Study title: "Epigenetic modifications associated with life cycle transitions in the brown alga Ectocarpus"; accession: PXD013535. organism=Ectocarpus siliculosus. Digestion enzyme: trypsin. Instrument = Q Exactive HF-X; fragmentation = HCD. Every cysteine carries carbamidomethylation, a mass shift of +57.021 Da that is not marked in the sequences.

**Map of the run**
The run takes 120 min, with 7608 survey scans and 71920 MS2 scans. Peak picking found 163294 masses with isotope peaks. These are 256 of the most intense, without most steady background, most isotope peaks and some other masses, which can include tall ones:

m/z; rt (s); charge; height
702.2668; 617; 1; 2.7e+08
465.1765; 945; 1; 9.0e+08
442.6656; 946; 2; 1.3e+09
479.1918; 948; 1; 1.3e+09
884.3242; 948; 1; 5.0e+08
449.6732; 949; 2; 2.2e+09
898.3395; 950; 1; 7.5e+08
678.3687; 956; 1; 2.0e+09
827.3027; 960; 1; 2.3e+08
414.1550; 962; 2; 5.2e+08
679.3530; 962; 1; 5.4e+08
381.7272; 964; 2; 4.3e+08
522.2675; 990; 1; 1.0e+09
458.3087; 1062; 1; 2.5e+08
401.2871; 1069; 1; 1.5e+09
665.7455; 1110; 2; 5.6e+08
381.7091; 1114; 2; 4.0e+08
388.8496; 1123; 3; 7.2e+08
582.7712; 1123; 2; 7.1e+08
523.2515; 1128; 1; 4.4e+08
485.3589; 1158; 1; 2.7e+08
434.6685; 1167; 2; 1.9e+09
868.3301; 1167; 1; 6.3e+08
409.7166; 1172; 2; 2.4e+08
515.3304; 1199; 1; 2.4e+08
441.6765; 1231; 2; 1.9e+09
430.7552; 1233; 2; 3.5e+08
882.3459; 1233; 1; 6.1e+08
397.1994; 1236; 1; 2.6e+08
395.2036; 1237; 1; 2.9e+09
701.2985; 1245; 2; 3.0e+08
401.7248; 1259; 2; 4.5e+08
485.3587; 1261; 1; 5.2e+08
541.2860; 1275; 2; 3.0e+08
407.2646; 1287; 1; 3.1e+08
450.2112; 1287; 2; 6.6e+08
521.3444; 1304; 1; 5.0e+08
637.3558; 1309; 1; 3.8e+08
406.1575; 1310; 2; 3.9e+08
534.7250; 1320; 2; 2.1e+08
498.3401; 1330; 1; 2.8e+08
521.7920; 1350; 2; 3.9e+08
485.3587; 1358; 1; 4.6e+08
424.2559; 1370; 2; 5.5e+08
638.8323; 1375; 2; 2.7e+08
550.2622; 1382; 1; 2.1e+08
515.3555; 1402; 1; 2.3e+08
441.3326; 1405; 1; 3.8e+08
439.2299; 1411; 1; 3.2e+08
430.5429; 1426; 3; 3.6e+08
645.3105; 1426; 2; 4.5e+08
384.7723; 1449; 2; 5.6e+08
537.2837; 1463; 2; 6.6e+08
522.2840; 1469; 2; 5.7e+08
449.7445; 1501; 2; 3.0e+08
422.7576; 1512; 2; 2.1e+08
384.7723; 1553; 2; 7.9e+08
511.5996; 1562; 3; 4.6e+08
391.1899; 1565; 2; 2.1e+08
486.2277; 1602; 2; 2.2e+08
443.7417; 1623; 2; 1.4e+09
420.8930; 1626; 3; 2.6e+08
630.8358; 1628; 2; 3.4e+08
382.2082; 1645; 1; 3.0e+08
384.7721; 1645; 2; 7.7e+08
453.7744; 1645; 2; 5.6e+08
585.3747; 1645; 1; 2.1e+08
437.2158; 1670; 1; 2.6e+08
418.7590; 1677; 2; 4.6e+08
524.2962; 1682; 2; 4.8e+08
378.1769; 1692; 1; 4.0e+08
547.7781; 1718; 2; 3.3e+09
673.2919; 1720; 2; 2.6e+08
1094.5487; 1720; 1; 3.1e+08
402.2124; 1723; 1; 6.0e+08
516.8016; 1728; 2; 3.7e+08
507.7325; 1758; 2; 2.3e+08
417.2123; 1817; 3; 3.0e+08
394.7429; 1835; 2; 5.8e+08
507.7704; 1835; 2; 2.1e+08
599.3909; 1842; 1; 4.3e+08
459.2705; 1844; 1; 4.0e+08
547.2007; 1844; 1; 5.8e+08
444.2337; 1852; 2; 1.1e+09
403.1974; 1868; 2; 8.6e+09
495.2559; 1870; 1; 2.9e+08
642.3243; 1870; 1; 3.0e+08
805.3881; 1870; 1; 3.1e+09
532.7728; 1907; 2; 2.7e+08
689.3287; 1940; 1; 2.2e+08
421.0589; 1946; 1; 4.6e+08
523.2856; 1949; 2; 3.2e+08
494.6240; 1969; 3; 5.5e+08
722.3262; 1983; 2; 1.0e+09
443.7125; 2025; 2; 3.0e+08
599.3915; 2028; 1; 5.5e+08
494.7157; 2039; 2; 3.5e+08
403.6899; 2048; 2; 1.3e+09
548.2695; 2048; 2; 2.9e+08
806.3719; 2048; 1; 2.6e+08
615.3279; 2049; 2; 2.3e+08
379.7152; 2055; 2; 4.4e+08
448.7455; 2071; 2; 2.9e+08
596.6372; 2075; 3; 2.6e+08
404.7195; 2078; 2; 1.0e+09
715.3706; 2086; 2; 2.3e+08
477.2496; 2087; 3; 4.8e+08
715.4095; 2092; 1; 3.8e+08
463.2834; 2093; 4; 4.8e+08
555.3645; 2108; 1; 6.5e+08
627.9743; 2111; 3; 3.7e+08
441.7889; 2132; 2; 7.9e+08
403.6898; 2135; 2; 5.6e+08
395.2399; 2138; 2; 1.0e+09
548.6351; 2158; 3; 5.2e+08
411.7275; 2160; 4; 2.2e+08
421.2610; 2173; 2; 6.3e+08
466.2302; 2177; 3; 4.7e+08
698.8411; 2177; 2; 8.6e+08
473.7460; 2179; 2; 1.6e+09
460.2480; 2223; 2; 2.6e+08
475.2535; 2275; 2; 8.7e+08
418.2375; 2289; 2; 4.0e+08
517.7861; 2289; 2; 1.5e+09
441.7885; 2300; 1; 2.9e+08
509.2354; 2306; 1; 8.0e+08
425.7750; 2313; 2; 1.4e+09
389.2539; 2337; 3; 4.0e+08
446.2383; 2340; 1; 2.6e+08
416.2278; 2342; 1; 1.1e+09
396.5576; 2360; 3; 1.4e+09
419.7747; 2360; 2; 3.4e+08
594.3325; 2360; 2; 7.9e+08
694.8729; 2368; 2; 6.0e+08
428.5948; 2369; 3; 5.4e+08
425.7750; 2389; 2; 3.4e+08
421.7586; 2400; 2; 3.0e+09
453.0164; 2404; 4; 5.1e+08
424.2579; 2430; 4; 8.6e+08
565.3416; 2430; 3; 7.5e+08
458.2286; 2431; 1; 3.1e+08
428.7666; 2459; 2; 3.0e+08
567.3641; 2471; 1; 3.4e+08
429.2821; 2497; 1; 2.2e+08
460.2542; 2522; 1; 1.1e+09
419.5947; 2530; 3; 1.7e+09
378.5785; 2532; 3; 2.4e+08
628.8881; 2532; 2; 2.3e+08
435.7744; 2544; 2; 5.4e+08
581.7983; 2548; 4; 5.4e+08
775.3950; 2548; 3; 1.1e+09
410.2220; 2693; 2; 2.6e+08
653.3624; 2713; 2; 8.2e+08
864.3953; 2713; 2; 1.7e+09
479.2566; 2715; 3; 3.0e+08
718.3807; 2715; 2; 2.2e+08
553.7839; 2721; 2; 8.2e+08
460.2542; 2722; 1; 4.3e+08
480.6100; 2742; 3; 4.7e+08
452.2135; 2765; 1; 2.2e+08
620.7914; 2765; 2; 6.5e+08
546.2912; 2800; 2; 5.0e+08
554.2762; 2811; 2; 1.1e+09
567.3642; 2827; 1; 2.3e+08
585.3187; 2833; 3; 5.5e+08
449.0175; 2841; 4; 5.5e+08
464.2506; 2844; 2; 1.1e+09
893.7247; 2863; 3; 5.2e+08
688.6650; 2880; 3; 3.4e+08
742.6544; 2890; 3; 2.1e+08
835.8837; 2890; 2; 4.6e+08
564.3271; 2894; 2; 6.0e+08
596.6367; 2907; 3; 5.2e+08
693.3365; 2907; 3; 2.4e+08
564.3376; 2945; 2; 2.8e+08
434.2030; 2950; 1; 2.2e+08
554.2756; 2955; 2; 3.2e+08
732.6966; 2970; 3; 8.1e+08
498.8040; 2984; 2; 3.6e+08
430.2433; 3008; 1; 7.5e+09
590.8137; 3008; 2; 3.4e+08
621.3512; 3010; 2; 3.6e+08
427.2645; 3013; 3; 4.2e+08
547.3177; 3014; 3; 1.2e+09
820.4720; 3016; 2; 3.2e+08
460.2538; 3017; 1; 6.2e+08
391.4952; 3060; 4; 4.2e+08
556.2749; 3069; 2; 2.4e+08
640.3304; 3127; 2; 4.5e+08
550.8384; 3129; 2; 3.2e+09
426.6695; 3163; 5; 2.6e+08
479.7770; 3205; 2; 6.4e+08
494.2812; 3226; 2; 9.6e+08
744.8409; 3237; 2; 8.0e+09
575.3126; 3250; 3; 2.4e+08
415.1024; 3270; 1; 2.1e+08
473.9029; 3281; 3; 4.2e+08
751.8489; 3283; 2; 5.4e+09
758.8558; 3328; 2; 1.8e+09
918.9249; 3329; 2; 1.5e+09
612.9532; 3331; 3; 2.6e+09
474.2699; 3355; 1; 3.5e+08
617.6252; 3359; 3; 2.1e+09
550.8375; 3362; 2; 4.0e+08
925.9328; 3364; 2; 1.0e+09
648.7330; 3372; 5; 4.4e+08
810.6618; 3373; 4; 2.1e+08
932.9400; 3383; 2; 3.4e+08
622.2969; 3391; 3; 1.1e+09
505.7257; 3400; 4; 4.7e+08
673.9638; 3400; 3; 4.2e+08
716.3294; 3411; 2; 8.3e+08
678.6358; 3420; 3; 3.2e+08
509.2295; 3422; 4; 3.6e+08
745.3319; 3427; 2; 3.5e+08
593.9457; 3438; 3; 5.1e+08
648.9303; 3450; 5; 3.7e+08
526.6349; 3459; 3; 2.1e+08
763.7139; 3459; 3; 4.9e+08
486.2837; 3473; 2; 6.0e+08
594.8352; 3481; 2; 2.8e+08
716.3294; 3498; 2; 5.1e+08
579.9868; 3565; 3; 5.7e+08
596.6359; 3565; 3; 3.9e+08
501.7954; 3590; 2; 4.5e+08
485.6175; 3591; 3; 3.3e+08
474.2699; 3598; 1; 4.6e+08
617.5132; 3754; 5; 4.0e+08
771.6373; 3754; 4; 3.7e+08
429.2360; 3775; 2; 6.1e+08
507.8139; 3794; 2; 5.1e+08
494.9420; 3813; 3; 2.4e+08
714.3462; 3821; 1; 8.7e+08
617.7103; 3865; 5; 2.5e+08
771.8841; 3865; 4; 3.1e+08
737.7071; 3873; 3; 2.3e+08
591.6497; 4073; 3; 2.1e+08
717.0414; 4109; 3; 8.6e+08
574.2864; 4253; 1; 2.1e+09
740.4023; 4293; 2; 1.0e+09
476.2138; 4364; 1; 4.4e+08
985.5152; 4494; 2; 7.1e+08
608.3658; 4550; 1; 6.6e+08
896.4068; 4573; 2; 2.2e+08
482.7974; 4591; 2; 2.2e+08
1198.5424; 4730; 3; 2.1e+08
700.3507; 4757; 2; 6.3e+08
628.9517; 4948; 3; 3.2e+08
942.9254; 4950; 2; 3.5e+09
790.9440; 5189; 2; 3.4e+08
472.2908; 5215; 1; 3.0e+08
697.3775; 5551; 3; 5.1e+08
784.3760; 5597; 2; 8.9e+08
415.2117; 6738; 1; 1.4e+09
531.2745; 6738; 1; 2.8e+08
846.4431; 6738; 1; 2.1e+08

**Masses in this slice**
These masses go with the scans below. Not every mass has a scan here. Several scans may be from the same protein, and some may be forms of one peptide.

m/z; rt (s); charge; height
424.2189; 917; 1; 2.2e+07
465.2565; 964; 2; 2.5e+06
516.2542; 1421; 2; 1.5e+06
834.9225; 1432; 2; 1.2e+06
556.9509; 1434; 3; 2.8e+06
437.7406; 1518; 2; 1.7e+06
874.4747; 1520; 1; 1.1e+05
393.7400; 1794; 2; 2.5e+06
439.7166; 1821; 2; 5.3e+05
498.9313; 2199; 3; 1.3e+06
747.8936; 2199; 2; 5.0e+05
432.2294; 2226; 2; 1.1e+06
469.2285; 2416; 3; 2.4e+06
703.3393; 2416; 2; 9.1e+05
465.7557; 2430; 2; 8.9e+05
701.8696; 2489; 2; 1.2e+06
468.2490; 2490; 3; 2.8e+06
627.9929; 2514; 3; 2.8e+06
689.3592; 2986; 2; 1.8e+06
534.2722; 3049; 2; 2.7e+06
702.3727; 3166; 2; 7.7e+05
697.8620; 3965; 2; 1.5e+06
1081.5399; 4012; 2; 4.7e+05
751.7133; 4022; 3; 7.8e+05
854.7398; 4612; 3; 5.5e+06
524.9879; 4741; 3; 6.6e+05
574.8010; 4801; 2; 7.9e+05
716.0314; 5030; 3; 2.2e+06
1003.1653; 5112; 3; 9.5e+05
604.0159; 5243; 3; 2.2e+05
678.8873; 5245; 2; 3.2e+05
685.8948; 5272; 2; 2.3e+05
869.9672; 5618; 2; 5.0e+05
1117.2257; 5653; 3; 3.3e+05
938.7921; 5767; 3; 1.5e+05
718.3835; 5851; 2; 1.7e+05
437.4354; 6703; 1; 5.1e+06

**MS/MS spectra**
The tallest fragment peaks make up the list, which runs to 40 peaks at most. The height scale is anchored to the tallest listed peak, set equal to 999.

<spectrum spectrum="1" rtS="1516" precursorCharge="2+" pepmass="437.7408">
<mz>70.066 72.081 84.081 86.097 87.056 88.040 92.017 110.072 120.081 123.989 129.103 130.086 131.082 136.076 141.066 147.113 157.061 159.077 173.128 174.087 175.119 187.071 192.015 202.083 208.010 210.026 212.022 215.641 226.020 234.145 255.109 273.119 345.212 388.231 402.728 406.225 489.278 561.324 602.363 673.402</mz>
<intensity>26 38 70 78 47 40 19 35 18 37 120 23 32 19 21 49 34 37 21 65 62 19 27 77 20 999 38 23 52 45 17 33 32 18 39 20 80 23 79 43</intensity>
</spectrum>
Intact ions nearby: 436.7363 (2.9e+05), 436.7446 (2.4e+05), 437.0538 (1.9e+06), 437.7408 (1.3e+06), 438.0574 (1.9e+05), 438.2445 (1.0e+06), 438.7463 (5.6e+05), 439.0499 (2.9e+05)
First choice: NSALTNVR (prob. 0.99)
Peaks accounted for:
175.12 y1 +R
388.23 y3 +NV
489.28 y4 +T
602.36 y5 +L
673.40 y6 +A
202.08 b2 +NS
273.12 b3 +A
255.11 b3-H2O
87.06 a1
174.09 a2
72.08 immonium V
86.10 immonium L/I

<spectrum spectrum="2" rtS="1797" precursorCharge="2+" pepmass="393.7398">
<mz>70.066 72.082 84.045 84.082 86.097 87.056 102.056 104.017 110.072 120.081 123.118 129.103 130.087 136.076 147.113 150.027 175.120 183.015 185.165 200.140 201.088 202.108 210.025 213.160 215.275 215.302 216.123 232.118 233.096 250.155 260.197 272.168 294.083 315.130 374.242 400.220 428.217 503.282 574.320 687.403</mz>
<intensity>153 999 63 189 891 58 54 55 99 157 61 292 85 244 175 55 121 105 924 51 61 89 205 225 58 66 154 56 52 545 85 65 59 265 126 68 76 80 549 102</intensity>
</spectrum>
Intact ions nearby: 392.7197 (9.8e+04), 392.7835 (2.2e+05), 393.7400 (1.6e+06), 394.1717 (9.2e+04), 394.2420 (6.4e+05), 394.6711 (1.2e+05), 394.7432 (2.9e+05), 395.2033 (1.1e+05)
First choice: VLAEINK (prob. 0.90)
Peaks accounted for:
147.11 y1 +K
374.24 y3 +IN
503.28 y4 +E
574.32 y5 +A
687.40 y6 +L
213.16 b2 +VL
129.10 y1-H2O
130.09 y1-NH3
185.17 a2
201.09 int. AE
428.22 int. AEIN
72.08 immonium V
84.05 immonium E-H2O
84.08 immonium K-NH3
86.10 immonium L/I
87.06 immonium N
102.06 immonium E

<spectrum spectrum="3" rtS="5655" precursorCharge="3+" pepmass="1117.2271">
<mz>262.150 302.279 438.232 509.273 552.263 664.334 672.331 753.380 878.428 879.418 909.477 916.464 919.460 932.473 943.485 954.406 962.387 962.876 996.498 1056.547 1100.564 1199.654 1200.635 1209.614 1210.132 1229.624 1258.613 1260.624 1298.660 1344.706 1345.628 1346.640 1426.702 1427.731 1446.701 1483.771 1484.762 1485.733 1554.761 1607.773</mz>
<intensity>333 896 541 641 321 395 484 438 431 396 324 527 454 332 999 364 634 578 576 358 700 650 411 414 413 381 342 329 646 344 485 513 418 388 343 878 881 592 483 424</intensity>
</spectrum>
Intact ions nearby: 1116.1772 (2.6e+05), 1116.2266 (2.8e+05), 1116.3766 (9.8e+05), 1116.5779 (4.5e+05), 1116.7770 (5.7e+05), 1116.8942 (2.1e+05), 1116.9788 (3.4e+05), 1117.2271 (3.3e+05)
First choice: GSSVAKDATVLAVYEDWAGGAGNALGTLYAYQK with an M+3 precursor (prob. 0.90)
Peaks accounted for:
438.23 y3 +YQK
509.27 y4 +A
672.33 y5 +Y
943.49 y8 +GTL
1056.55 y9 +L
1298.66 y12 +GNA
1426.70 y14 +GA
1483.77 y15 +G
1554.76 y16 +A
916.46 b10
1199.65 b13 +LAV
932.47 b18²⁺
919.46 y18-H2O²⁺
1344.71 b14-H2O
1446.70 b30-NH3²⁺
1484.76 y15 iso1

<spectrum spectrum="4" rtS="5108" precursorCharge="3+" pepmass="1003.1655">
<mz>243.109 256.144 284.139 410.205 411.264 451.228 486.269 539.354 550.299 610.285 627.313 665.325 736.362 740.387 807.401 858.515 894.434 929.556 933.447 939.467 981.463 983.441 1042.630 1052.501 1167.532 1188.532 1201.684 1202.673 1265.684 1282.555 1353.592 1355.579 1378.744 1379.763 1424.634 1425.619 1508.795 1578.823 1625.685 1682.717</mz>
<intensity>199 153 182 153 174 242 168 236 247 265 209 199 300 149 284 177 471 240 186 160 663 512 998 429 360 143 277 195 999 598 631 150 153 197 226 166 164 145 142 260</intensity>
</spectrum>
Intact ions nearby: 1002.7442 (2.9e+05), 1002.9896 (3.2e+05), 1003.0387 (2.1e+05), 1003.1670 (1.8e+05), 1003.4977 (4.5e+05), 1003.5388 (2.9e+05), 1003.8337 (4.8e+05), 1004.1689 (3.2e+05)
First choice: ALATFKPSILPWGGGSAADDASSAADVFER (prob. 0.99)
Peaks accounted for:
451.23 y3 +FER
550.30 y4 +V
665.33 y5 +D
736.36 y6 +A
807.40 y7 +A
894.43 y8 +S
981.46 y9 +S
1052.50 y10 +A
1167.53 y11 +D
1282.56 y12 +D
1353.59 y13 +A
1424.63 y14 +A
1682.72 y18
983.44 y20²⁺ +PW
929.56 b9
1042.63 b10 +L
486.27 b5-H2O
256.14 int. PW-CO
284.14 int. PW
411.26 int. PSIL

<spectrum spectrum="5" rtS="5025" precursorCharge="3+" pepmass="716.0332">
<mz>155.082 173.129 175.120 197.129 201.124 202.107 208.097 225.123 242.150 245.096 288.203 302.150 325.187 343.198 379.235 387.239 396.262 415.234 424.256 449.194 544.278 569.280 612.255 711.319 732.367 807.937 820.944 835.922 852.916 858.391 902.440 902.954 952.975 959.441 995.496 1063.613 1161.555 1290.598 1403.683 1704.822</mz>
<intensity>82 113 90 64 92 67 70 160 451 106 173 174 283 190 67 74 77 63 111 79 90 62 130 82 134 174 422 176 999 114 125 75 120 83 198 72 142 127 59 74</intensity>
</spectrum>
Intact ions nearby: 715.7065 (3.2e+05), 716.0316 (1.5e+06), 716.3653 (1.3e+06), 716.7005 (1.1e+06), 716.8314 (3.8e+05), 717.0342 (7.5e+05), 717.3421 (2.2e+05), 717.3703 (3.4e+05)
First choice: none found

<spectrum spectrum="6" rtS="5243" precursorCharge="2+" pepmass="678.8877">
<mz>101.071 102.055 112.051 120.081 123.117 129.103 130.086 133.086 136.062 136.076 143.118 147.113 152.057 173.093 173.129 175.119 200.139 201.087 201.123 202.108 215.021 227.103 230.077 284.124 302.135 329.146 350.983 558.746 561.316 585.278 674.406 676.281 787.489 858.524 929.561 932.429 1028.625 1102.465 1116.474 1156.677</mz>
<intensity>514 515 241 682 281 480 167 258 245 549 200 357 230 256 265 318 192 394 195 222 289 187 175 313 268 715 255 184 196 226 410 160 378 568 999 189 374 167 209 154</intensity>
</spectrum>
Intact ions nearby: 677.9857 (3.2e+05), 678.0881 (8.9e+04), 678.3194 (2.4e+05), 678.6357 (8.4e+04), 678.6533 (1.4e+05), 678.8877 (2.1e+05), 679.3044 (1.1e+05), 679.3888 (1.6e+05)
First choice: AEQVAALLCLLR (prob. 0.99)
Peaks accounted for:
175.12 y1 +R
561.32 y4 +CLL
674.41 y5 +L
787.49 y6 +L
858.52 y7 +A
929.56 y8 +A
1028.63 y9 +V
1156.68 y10 +Q
201.09 b2 +AE
329.15 b3 +Q
173.09 a2
101.07 immonium Q
102.06 immonium E

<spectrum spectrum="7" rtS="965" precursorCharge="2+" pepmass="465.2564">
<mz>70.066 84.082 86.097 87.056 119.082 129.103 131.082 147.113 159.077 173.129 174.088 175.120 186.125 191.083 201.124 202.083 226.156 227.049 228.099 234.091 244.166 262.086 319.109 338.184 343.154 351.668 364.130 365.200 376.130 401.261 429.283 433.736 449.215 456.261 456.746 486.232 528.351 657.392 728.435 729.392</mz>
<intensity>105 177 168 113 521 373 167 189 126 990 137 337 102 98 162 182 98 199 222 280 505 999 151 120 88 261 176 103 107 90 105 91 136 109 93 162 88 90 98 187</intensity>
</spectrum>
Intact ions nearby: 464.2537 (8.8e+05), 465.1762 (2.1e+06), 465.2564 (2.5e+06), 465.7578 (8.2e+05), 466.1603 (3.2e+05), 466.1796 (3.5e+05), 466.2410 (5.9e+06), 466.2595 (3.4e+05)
First choice: NSAEVGKPK (prob. 0.95)
Peaks accounted for:
147.11 y1 +K
244.17 y2 +P
429.28 y4 +GK
528.35 y5 +V
657.39 y6 +E
728.44 y7 +A
202.08 b2 +NS
129.10 y1-H2O
226.16 y2-H2O
87.06 a1
174.09 a2
456.75 precursor-NH3²⁺
70.07 immonium P
84.08 immonium K-NH3

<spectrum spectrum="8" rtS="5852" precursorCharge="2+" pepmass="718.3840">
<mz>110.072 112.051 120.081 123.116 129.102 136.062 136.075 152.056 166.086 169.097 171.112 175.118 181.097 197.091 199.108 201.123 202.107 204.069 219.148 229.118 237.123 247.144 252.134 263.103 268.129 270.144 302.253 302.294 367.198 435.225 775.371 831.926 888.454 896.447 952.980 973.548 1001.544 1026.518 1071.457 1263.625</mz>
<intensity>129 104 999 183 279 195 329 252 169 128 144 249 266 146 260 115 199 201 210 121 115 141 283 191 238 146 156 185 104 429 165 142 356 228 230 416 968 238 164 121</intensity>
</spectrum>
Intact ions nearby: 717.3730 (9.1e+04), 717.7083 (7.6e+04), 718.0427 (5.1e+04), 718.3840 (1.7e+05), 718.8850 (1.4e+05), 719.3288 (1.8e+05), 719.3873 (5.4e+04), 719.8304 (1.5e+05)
First choice: unidentified

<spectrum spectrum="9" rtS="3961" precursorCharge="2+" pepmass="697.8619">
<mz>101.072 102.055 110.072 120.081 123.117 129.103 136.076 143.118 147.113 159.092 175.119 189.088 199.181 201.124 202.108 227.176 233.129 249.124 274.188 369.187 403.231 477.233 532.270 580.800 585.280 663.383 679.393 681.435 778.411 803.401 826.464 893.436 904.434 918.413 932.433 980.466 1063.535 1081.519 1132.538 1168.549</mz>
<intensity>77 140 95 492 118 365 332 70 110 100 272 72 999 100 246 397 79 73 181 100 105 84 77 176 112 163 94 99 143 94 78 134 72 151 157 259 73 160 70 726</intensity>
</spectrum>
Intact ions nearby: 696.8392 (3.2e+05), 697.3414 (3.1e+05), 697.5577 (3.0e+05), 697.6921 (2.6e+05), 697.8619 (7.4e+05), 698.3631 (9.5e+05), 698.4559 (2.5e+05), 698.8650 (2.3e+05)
First choice: LLSTSDDFIEVR (prob. 0.99)
Peaks accounted for:
175.12 y1 +R
274.19 y2 +V
403.23 y3 +E
663.38 y5 +FI
778.41 y6 +D
893.44 y7 +D
980.47 y8 +S
1081.52 y9 +T
1168.55 y10 +S
227.18 b2 +LL
199.18 a2
189.09 int. ST
201.12 int. LS
102.06 immonium E
120.08 immonium F

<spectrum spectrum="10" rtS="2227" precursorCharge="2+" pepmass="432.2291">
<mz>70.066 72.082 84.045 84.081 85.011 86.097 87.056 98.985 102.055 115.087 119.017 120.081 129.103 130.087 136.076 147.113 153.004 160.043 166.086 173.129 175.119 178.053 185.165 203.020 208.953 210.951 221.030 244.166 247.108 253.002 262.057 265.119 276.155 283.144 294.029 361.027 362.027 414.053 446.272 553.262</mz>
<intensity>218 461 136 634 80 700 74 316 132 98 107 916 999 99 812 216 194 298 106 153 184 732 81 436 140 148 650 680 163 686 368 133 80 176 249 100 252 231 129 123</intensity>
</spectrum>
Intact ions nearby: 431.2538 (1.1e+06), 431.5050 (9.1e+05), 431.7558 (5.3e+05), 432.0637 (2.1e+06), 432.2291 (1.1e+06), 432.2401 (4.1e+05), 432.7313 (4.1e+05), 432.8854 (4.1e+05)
First choice: EYVIDPK (prob. 0.85)
Peaks accounted for:
147.11 y1 +K
244.17 y2 +P
129.10 y1-H2O
130.09 y1-NH3
102.06 a1
265.12 a2
70.07 immonium P
72.08 immonium V
84.05 immonium E-H2O
84.08 immonium K-NH3
86.10 immonium L/I
136.08 immonium Y

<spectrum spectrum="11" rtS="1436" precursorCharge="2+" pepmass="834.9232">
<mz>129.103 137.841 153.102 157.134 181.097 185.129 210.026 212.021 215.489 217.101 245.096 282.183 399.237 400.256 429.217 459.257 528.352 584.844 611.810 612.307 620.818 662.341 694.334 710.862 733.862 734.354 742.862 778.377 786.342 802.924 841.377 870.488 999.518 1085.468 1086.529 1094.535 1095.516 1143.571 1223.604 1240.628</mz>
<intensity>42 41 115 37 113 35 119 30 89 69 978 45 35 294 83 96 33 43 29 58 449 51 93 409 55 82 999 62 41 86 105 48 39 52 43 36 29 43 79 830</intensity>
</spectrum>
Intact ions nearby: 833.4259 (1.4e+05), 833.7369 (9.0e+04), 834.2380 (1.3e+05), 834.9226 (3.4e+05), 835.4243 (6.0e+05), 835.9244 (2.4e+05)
First choice: LAPM(ox)PGSENNNKPGVK (prob. 0.99)
Peaks accounted for:
400.26 y4
528.35 y5 +K
870.49 y8 +NNN
999.52 y9 +E
1143.57 y11 +GS
1240.63 y12 +P
620.82 y12²⁺
694.33 y13²⁺ +M(ox)
742.86 y14²⁺ +P
778.38 y15²⁺ +A
185.13 b2 +LA
282.18 b3 +P
429.22 b4 +M(ox)
129.10 y1-H2O
1223.60 y12-NH3
611.81 y12-H2O²⁺
612.31 y12-NH3²⁺
662.34 y13-CH4SO²⁺
710.86 y14-CH4SO²⁺
733.86 y14-H2O²⁺
734.35 y14-NH3²⁺
157.13 a2
802.92 precursor-CH4SO²⁺
217.10 int. PM(ox)-CO
245.10 int. PM(ox)

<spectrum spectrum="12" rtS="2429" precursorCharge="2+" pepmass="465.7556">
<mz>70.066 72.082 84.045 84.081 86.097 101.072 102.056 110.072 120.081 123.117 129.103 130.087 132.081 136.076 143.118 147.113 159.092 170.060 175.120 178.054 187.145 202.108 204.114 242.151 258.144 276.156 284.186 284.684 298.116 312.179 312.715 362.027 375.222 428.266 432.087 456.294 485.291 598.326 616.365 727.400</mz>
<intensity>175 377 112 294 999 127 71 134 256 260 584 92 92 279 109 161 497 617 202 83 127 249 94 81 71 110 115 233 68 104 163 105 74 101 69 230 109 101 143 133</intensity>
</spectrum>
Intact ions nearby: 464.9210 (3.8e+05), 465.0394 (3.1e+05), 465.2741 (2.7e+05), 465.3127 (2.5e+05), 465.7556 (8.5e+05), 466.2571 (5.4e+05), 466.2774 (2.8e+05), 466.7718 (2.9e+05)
First choice: WQAGLVEK (prob. 0.85)
Peaks accounted for:
147.11 y1 +K
276.16 y2 +E
375.22 y3 +V
616.37 y6 +AGL
129.10 y1-H2O
130.09 y1-NH3
258.14 y2-H2O
727.40 y7-NH3
298.12 b2-NH3
242.15 int. AGL
72.08 immonium V
84.05 immonium E-H2O
84.08 immonium K-NH3
86.10 immonium L/I
101.07 immonium Q
102.06 immonium E
159.09 immonium W

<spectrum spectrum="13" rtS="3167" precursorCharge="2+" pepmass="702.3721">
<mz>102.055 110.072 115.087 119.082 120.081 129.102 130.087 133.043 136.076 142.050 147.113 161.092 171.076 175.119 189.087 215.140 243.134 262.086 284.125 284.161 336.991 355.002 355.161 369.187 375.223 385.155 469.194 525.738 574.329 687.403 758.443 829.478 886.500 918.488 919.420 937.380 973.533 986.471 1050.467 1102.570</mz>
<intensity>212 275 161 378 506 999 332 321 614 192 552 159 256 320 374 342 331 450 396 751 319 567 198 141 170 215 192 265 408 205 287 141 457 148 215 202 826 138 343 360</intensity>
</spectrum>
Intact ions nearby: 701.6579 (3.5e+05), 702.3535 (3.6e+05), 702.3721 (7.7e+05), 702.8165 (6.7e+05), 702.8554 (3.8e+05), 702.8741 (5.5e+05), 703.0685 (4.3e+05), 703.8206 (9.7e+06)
First choice: STLESGAAIAQLDK (prob. 0.99)
Peaks accounted for:
147.11 y1 +K
375.22 y3 +LD
687.40 y6 +IAQ
758.44 y7 +A
829.48 y8 +A
886.50 y9 +G
973.53 y10 +S
1102.57 y11 +E
189.09 b2 +ST
129.10 y1-H2O
130.09 y1-NH3
171.08 b2-H2O
284.16 b3-H2O
161.09 a2
102.06 immonium E

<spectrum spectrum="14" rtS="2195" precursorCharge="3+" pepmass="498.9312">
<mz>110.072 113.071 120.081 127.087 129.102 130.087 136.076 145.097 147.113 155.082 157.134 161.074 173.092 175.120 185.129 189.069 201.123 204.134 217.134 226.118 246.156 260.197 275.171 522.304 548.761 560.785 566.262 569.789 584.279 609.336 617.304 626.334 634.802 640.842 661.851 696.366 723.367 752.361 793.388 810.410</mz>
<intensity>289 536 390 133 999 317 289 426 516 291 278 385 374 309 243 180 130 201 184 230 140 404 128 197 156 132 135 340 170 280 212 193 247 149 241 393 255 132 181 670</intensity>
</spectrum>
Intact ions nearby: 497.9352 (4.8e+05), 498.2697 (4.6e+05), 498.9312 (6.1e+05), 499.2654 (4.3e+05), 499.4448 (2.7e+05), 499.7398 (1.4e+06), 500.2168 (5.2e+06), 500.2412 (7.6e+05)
First choice: ATALAESKGYDLAGK (prob. 0.99)
Peaks accounted for:
147.11 y1 +K
204.13 y2 +G
275.17 y3 +A
723.37 y7
569.79 y11²⁺
626.33 y12²⁺ +L
661.85 y13²⁺ +A
173.09 b2 +AT
129.10 y1-H2O
130.09 y1-NH3
560.79 y11-H2O²⁺
155.08 b2-H2O
226.12 b3-H2O
145.10 a2
136.08 immonium Y
Apparently also in the isolation window: GMNSSFTVR/2 at m/z 499.74, with y1 175.12, b2 189.07, y4 522.30, y5 609.34, y6 696.37, y7 810.41

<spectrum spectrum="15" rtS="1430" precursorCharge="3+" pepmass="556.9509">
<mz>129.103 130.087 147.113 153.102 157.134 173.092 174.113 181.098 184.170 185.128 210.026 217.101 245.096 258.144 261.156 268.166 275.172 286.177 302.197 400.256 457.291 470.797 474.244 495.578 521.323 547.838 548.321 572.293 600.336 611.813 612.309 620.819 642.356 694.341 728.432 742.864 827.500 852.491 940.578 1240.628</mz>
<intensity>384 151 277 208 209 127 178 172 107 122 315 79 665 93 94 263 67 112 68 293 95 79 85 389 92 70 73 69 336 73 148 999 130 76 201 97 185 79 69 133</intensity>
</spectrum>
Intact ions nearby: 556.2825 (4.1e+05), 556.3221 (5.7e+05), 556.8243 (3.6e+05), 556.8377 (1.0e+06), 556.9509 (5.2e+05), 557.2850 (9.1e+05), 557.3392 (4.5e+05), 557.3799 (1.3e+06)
Same neutral mass as scan 11, at another charge and at about the same time. Recurring here: scan 11's b2, y4, y12, y12²⁺, y13²⁺ and y14²⁺.
First choice: LAPM(ox)PGSENNNKPGVK (prob. 0.90)
Peaks accounted for:
147.11 y1 +K
400.26 y4 +PGV
572.29 y11²⁺
1240.63 y12 +P
620.82 y12²⁺
694.34 y13²⁺ +M(ox)
742.86 y14²⁺ +P
495.58 y14³⁺
185.13 b2 +LA
129.10 y1-H2O
130.09 y1-NH3
286.18 y3-NH3
611.81 y12-H2O²⁺
612.31 y12-NH3²⁺
157.13 a2

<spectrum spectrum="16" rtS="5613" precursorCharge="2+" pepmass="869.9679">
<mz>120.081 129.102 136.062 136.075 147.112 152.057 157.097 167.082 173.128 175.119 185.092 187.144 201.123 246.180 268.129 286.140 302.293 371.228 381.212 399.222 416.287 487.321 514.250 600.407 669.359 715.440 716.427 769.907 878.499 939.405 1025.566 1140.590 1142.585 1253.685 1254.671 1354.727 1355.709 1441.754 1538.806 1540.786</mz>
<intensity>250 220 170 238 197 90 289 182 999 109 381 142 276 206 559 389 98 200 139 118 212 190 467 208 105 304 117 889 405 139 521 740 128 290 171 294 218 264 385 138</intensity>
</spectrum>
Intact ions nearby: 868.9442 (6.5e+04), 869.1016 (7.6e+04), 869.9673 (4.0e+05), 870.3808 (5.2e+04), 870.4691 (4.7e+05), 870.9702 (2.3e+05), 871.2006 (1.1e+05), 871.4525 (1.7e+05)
First choice: TVPSTLDFYDIAGLVK (prob. 0.99)
Peaks accounted for:
147.11 y1 +K
246.18 y2 +V
416.29 y4 +GL
487.32 y5 +A
600.41 y6 +I
715.44 y7 +D
878.50 y8 +Y
1025.57 y9 +F
1140.59 y10 +D
1253.69 y11 +L
1354.73 y12 +T
1441.75 y13 +S
1538.81 y14 +P
769.91 y14²⁺
201.12 b2 +TV
129.10 y1-H2O
669.36 y12-NH3²⁺
173.13 a2
157.10 int. PS-CO
167.08 int. PS-H2O
185.09 int. PS
268.13 int. PST-H2O
286.14 int. PST
399.22 int. PSTL
514.25 int. PSTLD
120.08 immonium F
136.08 immonium Y

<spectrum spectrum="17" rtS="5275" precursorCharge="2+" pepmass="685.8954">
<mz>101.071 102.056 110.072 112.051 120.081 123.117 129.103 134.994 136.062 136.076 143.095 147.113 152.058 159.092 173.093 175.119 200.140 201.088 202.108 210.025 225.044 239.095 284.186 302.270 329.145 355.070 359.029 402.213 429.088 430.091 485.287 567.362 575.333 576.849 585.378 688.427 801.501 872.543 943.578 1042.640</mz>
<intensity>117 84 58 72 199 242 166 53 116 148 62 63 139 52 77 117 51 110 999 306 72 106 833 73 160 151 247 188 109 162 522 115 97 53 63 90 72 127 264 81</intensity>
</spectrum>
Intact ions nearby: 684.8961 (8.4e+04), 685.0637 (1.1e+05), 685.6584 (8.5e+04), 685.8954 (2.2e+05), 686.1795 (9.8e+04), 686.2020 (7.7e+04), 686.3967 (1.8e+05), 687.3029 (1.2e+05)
Compared with scan 6, the neutral mass is about 14.02 Da heavier. Recurring here: scan 6's b2 and b3. Moved by the same mass: that scan's y4 to 575.33, y5 to 688.43, y6 to 801.50, y7 to 872.54, y8 to 943.58.
First choice: AEQVAALLCLLR(me) (prob. 0.99)
Peaks accounted for:
575.33 y4
688.43 y5 +L
801.50 y6 +L
872.54 y7 +A
943.58 y8 +A
1042.64 y9 +V
201.09 b2 +AE
329.15 b3 +Q
173.09 a2
101.07 immonium Q
102.06 immonium E

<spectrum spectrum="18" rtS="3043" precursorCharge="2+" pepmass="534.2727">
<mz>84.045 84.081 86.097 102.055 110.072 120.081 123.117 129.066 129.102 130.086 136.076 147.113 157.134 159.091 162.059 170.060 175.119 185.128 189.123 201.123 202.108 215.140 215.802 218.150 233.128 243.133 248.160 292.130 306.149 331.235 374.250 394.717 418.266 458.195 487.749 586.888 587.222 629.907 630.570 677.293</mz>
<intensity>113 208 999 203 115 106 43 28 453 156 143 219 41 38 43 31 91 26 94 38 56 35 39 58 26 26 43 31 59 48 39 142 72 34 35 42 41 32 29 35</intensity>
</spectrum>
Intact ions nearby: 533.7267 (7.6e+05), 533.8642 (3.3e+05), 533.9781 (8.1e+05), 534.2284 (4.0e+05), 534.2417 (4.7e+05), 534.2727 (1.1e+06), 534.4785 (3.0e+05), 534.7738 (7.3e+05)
First choice: no peptide assigned

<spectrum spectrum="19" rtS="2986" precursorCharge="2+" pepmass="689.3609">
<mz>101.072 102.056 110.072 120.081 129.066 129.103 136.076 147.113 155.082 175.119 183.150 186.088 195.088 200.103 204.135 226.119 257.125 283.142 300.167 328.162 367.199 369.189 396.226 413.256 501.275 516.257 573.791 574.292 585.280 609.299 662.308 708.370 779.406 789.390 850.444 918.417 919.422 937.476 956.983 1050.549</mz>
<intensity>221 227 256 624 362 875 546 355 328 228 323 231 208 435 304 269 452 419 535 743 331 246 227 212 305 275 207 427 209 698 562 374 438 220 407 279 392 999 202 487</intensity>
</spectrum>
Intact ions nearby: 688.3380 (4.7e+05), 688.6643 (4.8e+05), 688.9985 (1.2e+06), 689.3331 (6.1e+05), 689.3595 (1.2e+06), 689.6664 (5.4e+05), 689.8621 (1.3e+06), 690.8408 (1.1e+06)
First choice: GAAGALSAAVGNAYGK (prob. 0.99)
Peaks accounted for:
147.11 y1 +K
204.14 y2 +G
367.20 y3 +Y
609.30 y6 +GNA
708.37 y7 +V
779.41 y8 +A
850.44 y9 +A
937.48 y10 +S
129.07 b2 +GA
200.10 b3 +A
257.13 b4 +G
328.16 b5 +A
129.10 y1-H2O
101.07 a2
300.17 a5
186.09 int. NA
136.08 immonium Y

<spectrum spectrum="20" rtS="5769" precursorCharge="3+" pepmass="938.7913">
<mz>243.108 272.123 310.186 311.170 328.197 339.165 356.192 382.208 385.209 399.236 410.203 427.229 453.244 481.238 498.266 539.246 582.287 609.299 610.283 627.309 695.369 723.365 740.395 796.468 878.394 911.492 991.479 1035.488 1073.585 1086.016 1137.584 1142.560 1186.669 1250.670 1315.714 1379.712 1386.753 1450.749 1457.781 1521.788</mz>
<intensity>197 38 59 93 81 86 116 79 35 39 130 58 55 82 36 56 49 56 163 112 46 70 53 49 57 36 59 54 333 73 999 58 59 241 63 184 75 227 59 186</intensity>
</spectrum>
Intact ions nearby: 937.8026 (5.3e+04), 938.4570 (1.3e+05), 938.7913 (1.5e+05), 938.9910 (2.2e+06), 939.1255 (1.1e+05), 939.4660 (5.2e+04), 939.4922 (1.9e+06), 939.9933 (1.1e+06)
First choice: TNNSLLTGVCEESALLREFLGCSSR with an M+1 precursor (prob. 0.60)
Peaks accounted for:
1035.49 y18²⁺
1086.02 y19²⁺ +T
1142.56 y20²⁺ +L

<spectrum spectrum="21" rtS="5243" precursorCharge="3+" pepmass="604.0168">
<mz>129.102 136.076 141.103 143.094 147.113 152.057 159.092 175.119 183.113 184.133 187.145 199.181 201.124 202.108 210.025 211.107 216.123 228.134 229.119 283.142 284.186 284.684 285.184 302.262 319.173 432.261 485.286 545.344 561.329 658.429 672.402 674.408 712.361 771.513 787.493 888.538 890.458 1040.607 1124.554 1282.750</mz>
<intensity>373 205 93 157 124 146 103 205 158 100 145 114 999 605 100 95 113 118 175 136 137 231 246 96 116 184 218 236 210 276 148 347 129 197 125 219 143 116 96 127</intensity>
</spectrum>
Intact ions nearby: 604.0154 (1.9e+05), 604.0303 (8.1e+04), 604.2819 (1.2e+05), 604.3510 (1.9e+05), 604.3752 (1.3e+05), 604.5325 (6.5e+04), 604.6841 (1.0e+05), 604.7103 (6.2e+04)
First choice: DINGKPSPLTILESVVK (prob. 0.99)
Peaks accounted for:
147.11 y1 +K
561.33 y5
674.41 y6 +L
787.49 y7 +I
888.54 y8 +T
1282.75 y12
229.12 b2 +DI
712.36 b7
129.10 y1-H2O
211.11 b2-H2O
201.12 a2

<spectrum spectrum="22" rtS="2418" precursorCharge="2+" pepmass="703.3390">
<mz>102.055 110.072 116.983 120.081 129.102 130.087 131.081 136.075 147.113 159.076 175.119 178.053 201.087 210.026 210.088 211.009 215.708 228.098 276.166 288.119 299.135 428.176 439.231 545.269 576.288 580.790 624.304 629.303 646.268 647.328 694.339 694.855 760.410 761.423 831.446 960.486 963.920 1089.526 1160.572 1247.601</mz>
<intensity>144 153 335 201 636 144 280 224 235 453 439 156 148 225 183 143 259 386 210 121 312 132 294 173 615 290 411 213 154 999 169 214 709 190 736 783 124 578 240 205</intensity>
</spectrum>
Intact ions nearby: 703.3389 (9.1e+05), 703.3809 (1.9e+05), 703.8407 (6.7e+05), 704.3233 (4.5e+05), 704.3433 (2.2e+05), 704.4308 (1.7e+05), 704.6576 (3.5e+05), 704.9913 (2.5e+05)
First choice: GTSAEEALAHYTR (prob. 0.99)
Peaks accounted for:
175.12 y1 +R
276.17 y2 +T
439.23 y3 +Y
576.29 y4 +H
647.33 y5 +A
760.41 y6 +L
831.45 y7 +A
960.49 y8 +E
1089.53 y9 +E
545.27 y9²⁺
1160.57 y10 +A
580.79 y10²⁺
1247.60 y11 +S
624.30 y11²⁺
159.08 b2 +GT
646.27 b7
228.10 b3-H2O
299.14 b4-H2O
428.18 b5-H2O
131.08 a2
694.34 precursor-H2O²⁺
201.09 int. AE
288.12 int. SAE
102.06 immonium E
110.07 immonium H
136.08 immonium Y

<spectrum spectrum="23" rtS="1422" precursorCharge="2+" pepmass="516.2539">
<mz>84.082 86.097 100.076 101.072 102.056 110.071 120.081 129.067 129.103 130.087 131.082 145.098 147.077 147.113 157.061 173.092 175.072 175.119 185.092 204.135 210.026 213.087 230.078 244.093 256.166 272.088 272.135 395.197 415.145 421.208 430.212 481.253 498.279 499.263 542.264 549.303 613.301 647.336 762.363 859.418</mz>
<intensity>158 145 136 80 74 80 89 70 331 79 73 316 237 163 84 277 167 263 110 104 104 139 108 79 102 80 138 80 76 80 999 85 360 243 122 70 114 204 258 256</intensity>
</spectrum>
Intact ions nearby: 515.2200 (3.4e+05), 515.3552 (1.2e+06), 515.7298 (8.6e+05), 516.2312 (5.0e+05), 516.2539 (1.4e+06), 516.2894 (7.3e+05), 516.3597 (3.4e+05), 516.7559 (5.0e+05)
First choice: ATPDSDLQGK (prob. 0.99)
Peaks accounted for:
147.11 y1 +K
204.14 y2 +G
647.34 y6
762.36 y7 +D
859.42 y8 +P
430.21 y8²⁺
173.09 b2 +AT
129.10 y1-H2O
130.09 y1-NH3
421.21 y8-H2O²⁺
145.10 a2
185.09 int. PD-CO
213.09 int. PD
415.15 int. PDSD
84.08 immonium K-NH3
86.10 immonium L/I
101.07 immonium Q

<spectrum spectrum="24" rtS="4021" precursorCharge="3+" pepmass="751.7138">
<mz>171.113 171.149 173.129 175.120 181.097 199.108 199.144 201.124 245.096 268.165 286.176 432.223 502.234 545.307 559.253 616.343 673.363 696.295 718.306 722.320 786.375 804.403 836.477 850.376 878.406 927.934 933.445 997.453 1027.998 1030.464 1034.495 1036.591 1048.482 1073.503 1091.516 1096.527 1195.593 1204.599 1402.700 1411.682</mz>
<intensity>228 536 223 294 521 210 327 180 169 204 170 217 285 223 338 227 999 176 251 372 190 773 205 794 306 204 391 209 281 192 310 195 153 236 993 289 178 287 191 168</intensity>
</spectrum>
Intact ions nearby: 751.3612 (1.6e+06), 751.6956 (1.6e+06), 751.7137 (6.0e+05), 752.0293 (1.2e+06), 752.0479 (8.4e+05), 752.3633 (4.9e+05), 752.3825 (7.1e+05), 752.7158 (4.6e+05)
First choice: VVSLVDTQSEVVEDFKDTSR (prob. 0.90)
Peaks accounted for:
175.12 y1 +R
997.45 y8
1096.53 y9 +V
1195.59 y10 +V
1411.68 y12 +SE
878.41 y15²⁺ +DTQ
927.93 y16²⁺ +V
1028.00 y18²⁺ +SL
199.14 b2 +VV
286.18 b3 +S
268.17 b3-H2O
171.15 a2
Apparently also in the isolation window: M(ox)PSAVGYQPTLGTEMGALQER/3 at m/z 751.36, with b2 245.10, y3 432.22, b5 502.23, y4 545.31, b6 559.25, y5 616.34, y6 673.36, b7 722.32, y7 804.40, b8 850.38, y8 933.45, y9 1034.50, b10 1048.48, y10 1091.52, y11 1204.60, y13 1402.70

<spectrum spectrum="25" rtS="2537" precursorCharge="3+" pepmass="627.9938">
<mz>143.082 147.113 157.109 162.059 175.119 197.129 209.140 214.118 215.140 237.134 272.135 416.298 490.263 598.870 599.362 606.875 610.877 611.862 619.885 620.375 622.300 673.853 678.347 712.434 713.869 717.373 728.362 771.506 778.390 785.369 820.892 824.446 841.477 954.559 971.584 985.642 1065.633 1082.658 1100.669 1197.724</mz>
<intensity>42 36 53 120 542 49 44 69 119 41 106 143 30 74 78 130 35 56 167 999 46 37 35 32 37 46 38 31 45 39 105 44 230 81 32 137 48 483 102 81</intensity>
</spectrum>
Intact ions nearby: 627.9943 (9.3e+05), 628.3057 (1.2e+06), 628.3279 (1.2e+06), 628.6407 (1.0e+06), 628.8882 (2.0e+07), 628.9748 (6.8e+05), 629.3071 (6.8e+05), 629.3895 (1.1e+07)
First choice: AAALEAAKADLETHSVER (prob. 0.90)
Peaks accounted for:
175.12 y1 +R
490.26 y4 +SVE
728.36 y6 +TH
678.35 y12²⁺
713.87 y13²⁺ +A
778.39 y14²⁺ +E
143.08 b2 +AA
214.12 b3 +A
157.11 y1-H2O
Apparently also in the isolation window: RDTLLLELKR/2 at m/z 628.89, with b2 272.14, y3 416.30, b6 712.43, y6 771.51, b7 841.48, b8 954.56, y8 985.64, b9 1082.66, y9 1100.67

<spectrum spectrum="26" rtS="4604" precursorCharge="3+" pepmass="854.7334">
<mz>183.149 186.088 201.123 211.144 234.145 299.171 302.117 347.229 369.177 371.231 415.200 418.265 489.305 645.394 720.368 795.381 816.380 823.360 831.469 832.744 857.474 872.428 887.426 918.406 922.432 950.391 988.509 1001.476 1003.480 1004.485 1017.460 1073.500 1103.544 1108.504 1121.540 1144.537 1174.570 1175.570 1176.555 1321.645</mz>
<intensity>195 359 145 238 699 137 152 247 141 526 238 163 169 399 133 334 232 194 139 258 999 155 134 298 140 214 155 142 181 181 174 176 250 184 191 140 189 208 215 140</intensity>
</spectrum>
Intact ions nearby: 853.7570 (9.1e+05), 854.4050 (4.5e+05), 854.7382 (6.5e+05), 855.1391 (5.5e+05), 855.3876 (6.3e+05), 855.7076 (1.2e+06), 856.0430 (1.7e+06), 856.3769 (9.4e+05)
First choice: no reliable match

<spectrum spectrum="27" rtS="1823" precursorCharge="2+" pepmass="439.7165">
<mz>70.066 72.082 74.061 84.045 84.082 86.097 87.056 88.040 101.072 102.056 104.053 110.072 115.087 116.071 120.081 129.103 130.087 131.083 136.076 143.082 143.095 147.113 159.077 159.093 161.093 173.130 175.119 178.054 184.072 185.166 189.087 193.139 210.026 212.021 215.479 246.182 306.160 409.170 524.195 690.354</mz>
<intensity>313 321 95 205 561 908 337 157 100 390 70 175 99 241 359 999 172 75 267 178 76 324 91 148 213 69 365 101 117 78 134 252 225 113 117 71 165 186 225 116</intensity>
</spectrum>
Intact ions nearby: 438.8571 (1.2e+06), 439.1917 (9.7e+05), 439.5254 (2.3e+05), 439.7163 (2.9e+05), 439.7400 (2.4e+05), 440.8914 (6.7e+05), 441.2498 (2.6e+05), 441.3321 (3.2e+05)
First choice: not identified

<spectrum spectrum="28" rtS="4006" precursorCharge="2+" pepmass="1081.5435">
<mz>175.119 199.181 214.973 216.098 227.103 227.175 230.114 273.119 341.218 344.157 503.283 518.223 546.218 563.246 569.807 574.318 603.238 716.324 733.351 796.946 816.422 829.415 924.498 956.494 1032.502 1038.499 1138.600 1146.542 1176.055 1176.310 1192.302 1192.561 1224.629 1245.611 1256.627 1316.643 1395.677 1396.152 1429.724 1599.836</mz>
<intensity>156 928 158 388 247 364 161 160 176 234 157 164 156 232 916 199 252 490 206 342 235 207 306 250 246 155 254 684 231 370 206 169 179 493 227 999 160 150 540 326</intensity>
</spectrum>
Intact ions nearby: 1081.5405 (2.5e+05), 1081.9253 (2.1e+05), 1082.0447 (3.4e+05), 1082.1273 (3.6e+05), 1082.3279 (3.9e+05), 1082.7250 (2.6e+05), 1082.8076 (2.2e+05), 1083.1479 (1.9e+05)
First choice: GLDNYGLIAVNSEGNAAQVEK (prob. 0.90)
Peaks accounted for:
503.28 y4
574.32 y5 +A
816.42 y8 +GNA
1032.50 y10 +SE
1146.54 y11 +N
1245.61 y12 +V
1316.64 y13 +A
1429.72 y14 +I
1599.84 y16 +GL
563.25 b5
733.35 b7 +GL
546.22 b5-NH3
603.24 b6-NH3
716.32 b7-NH3
829.42 b8-NH3
199.18 int. LI-CO
227.18 int. LI

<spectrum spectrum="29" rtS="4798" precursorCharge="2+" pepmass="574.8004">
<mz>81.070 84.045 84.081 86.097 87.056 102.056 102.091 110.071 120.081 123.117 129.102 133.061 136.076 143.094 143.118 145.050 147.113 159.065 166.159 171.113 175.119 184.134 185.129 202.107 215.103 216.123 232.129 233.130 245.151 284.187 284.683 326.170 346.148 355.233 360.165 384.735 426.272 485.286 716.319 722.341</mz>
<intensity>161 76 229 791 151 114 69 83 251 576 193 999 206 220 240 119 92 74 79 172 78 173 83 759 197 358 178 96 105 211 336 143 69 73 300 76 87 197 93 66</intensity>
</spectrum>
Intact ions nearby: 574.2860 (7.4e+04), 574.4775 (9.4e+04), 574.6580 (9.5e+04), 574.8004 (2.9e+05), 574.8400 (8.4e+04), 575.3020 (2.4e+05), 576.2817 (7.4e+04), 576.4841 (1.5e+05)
First choice: GLDNYGLIAVN (prob. 0.45)
Peaks accounted for:
133.06 y1 +N
232.13 y2 +V
171.11 b2 +GL
215.10 y2-NH3
716.32 b7-NH3
143.12 a2
355.23 int. GLIA
86.10 immonium L/I
87.06 immonium N
136.08 immonium Y

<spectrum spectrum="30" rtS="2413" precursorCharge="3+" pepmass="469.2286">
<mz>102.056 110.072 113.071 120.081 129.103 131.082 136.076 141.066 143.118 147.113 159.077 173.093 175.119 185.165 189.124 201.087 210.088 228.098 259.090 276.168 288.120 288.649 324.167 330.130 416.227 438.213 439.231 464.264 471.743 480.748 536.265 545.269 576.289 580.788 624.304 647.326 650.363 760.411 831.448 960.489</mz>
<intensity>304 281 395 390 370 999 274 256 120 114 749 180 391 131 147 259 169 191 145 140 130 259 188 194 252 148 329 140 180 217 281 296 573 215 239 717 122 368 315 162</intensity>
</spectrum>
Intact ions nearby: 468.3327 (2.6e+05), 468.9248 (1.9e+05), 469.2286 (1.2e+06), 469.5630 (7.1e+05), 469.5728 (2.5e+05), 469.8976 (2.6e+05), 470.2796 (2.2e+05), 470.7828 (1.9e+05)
The same neutral mass as scan 22, in a different charge state and at about the same time. Recurring here: that scan's y4, y5, y6, y7, y8, y9²⁺, y10²⁺ and y11²⁺.
First choice: GTSAEEALAHYTR (prob. 0.99)
Peaks accounted for:
175.12 y1 +R
276.17 y2 +T
439.23 y3 +Y
576.29 y4 +H
288.65 y4²⁺
647.33 y5 +A
324.17 y5²⁺
760.41 y6 +L
831.45 y7 +A
416.23 y7²⁺
960.49 y8 +E
480.75 y8²⁺
545.27 y9²⁺ +E
580.79 y10²⁺ +A
624.30 y11²⁺ +S
159.08 b2 +GT
471.74 y8-H2O²⁺
536.27 y9-H2O²⁺
141.07 b2-H2O
228.10 b3-H2O
131.08 a2
173.09 int. AE-CO
201.09 int. AE
288.12 int. SAE
330.13 int. AEE
102.06 immonium E
110.07 immonium H
136.08 immonium Y

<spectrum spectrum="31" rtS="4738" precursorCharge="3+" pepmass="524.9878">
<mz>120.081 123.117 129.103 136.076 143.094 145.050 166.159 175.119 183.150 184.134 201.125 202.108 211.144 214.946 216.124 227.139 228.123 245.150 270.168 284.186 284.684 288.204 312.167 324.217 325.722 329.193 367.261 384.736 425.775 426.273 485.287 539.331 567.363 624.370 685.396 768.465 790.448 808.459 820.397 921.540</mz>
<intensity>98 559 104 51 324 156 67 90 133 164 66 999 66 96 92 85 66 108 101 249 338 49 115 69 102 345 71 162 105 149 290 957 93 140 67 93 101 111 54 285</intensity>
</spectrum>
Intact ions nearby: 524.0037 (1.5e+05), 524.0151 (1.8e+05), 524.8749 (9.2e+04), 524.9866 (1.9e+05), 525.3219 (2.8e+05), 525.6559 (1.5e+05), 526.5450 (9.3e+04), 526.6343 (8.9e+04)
First choice: KPGDLIPSLIPIPGR (prob. 0.90)
Peaks accounted for:
175.12 y1 +R
329.19 y3 +PG
539.33 y5 +PI
270.17 y5²⁺
624.37 b6
808.46 b8 +PS
921.54 b9 +L
312.17 y3-NH3
790.45 b8-H2O

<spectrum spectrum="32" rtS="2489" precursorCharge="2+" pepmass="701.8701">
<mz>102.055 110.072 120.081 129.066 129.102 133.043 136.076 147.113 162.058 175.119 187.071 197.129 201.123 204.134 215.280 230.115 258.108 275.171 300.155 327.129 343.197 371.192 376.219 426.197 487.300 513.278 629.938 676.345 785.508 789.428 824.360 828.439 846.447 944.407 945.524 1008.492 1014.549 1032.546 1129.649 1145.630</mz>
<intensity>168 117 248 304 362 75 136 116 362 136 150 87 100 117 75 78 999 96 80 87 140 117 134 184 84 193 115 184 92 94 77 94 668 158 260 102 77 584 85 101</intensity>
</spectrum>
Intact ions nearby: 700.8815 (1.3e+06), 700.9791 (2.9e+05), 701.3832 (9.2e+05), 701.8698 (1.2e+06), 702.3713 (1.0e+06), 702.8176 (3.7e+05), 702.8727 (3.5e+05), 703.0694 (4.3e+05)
First choice: AGEISVGLYHTAGK (prob. 0.99)
Peaks accounted for:
147.11 y1 +K
204.13 y2 +G
275.17 y3 +A
376.22 y4 +T
513.28 y5 +H
676.35 y6 +Y
789.43 y7 +L
846.45 y8 +G
945.52 y9 +V
1032.55 y10 +S
1145.63 y11 +I
129.07 b2 +AG
258.11 b3 +E
371.19 b4 +I
129.10 y1-H2O
828.44 y8-H2O
230.12 a3
343.20 a4
187.07 int. GE
201.12 int. IS
300.16 int. GEI
102.06 immonium E
110.07 immonium H
136.08 immonium Y

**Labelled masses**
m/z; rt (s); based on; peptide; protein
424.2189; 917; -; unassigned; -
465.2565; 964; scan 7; NSAEVGKPK; Anthranilate Phosphoribosyltransferase (D7FW59)
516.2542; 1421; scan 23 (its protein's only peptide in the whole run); ATPDSDLQGK; inorganic (rests on one peptide)
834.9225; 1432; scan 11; LAPM(ox)PGSENNNKPGVK; Uncharacterized protein (D8LIK4)
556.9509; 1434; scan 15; LAPM(ox)PGSENNNKPGVK; Uncharacterized protein (D8LIK4)
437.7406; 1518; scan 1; NSALTNVR; Uncharacterized protein (D8LIK4)
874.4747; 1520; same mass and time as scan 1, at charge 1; NSALTNVR; Uncharacterized protein (D8LIK4)
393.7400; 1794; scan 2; VLAEINK; PYchF
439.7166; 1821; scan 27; unassigned; -
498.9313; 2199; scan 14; ATALAESKGYDLAGK; Uncharacterized protein (D8LIK4)
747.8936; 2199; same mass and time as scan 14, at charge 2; ATALAESKGYDLAGK; Uncharacterized protein (D8LIK4)
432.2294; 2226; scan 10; EYVIDPK; Anthranilate Phosphoribosyltransferase (D7FW59)
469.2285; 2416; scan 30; GTSAEEALAHYTR; Uncharacterized protein (D8LIK4)
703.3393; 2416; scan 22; GTSAEEALAHYTR; Uncharacterized protein (D8LIK4)
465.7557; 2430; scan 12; WQAGLVEK; CLC
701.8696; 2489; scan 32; AGEISVGLYHTAGK; Uncharacterized protein (D8LIK4)
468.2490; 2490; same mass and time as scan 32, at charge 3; AGEISVGLYHTAGK; Uncharacterized protein (D8LIK4)
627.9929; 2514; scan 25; AAALEAAKADLETHSVER; CLC
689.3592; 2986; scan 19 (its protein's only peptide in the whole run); GAAGALSAAVGNAYGK; Uncharacterized protein (D7FZT4) (rests on one peptide)
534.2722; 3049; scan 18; unassigned; -
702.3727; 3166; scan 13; STLESGAAIAQLDK; Anthranilate Phosphoribosyltransferase (D7FW59)
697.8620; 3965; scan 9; LLSTSDDFIEVR; MEP13
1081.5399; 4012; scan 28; GLDNYGLIAVNSEGNAAQVEK; Uncharacterized protein (D8LIK4)
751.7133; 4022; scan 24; VVSLVDTQSEVVEDFKDTSR; CLC
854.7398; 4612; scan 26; unassigned; -
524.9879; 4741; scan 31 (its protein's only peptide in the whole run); KPGDLIPSLIPIPGR; Uncharacterized protein (D8LJ76) (rests on one peptide)
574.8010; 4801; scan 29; GLDNYGLIAVN (only a guess); Uncharacterized protein (D8LIK4), if the peptide is right
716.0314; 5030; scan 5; unassigned; -
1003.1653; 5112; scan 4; ALATFKPSILPWGGGSAADDASSAADVFER; Uncharacterized protein (D8LNB8)
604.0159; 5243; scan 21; DINGKPSPLTILESVVK; Uncharacterized protein (D8LIK4)
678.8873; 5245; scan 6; AEQVAALLCLLR; Anthranilate Phosphoribosyltransferase (D7FW59)
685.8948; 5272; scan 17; AEQVAALLCLLR(me); Anthranilate Phosphoribosyltransferase (D7FW59)
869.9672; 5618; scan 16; TVPSTLDFYDIAGLVK; PYchF
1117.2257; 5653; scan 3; GSSVAKDATVLAVYEDWAGGAGNALGTLYAYQK with an M+3 precursor; Uncharacterized protein (D8LIK4)
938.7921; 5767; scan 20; TNNSLLTGVCEESALLREFLGCSSR with an M+1 precursor (uncertain); Uncharacterized protein (D8LIK4), if the peptide is right
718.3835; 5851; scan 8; unassigned; -
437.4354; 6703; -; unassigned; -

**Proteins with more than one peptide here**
- Scans 1, 3, 11, 14, 15, 21, 22, 28, 30 and 32: 8 peptides of Uncharacterized protein (Esi_0022_0160, D8LIK4). These scans cover residues 48-95, 98-111, 115-130, 136-152, 207-227, 303-315 and 411-418 of its 534 residues. Scans 20 and 29 may belong here too.
- Scans 2 and 16: 2 peptides of Obg-like ATPase 1 (PYchF, D7G6Q9). These scans cover residues 104-110 and 114-129 of its 415 residues.
- Scans 6, 7, 10, 13 and 17: 4 peptides of Anthranilate Phosphoribosyltransferase (Esi_0003_0266, D7FW59). These scans cover residues 73-84, 259-267, 273-279 and 347-360 of its 372 residues.
- Scans 12, 24 and 25: 3 peptides of Clathrin light chain (CLC, D7G9H3). These scans cover residues 118-125, 134-151 and 186-205 of its 227 residues.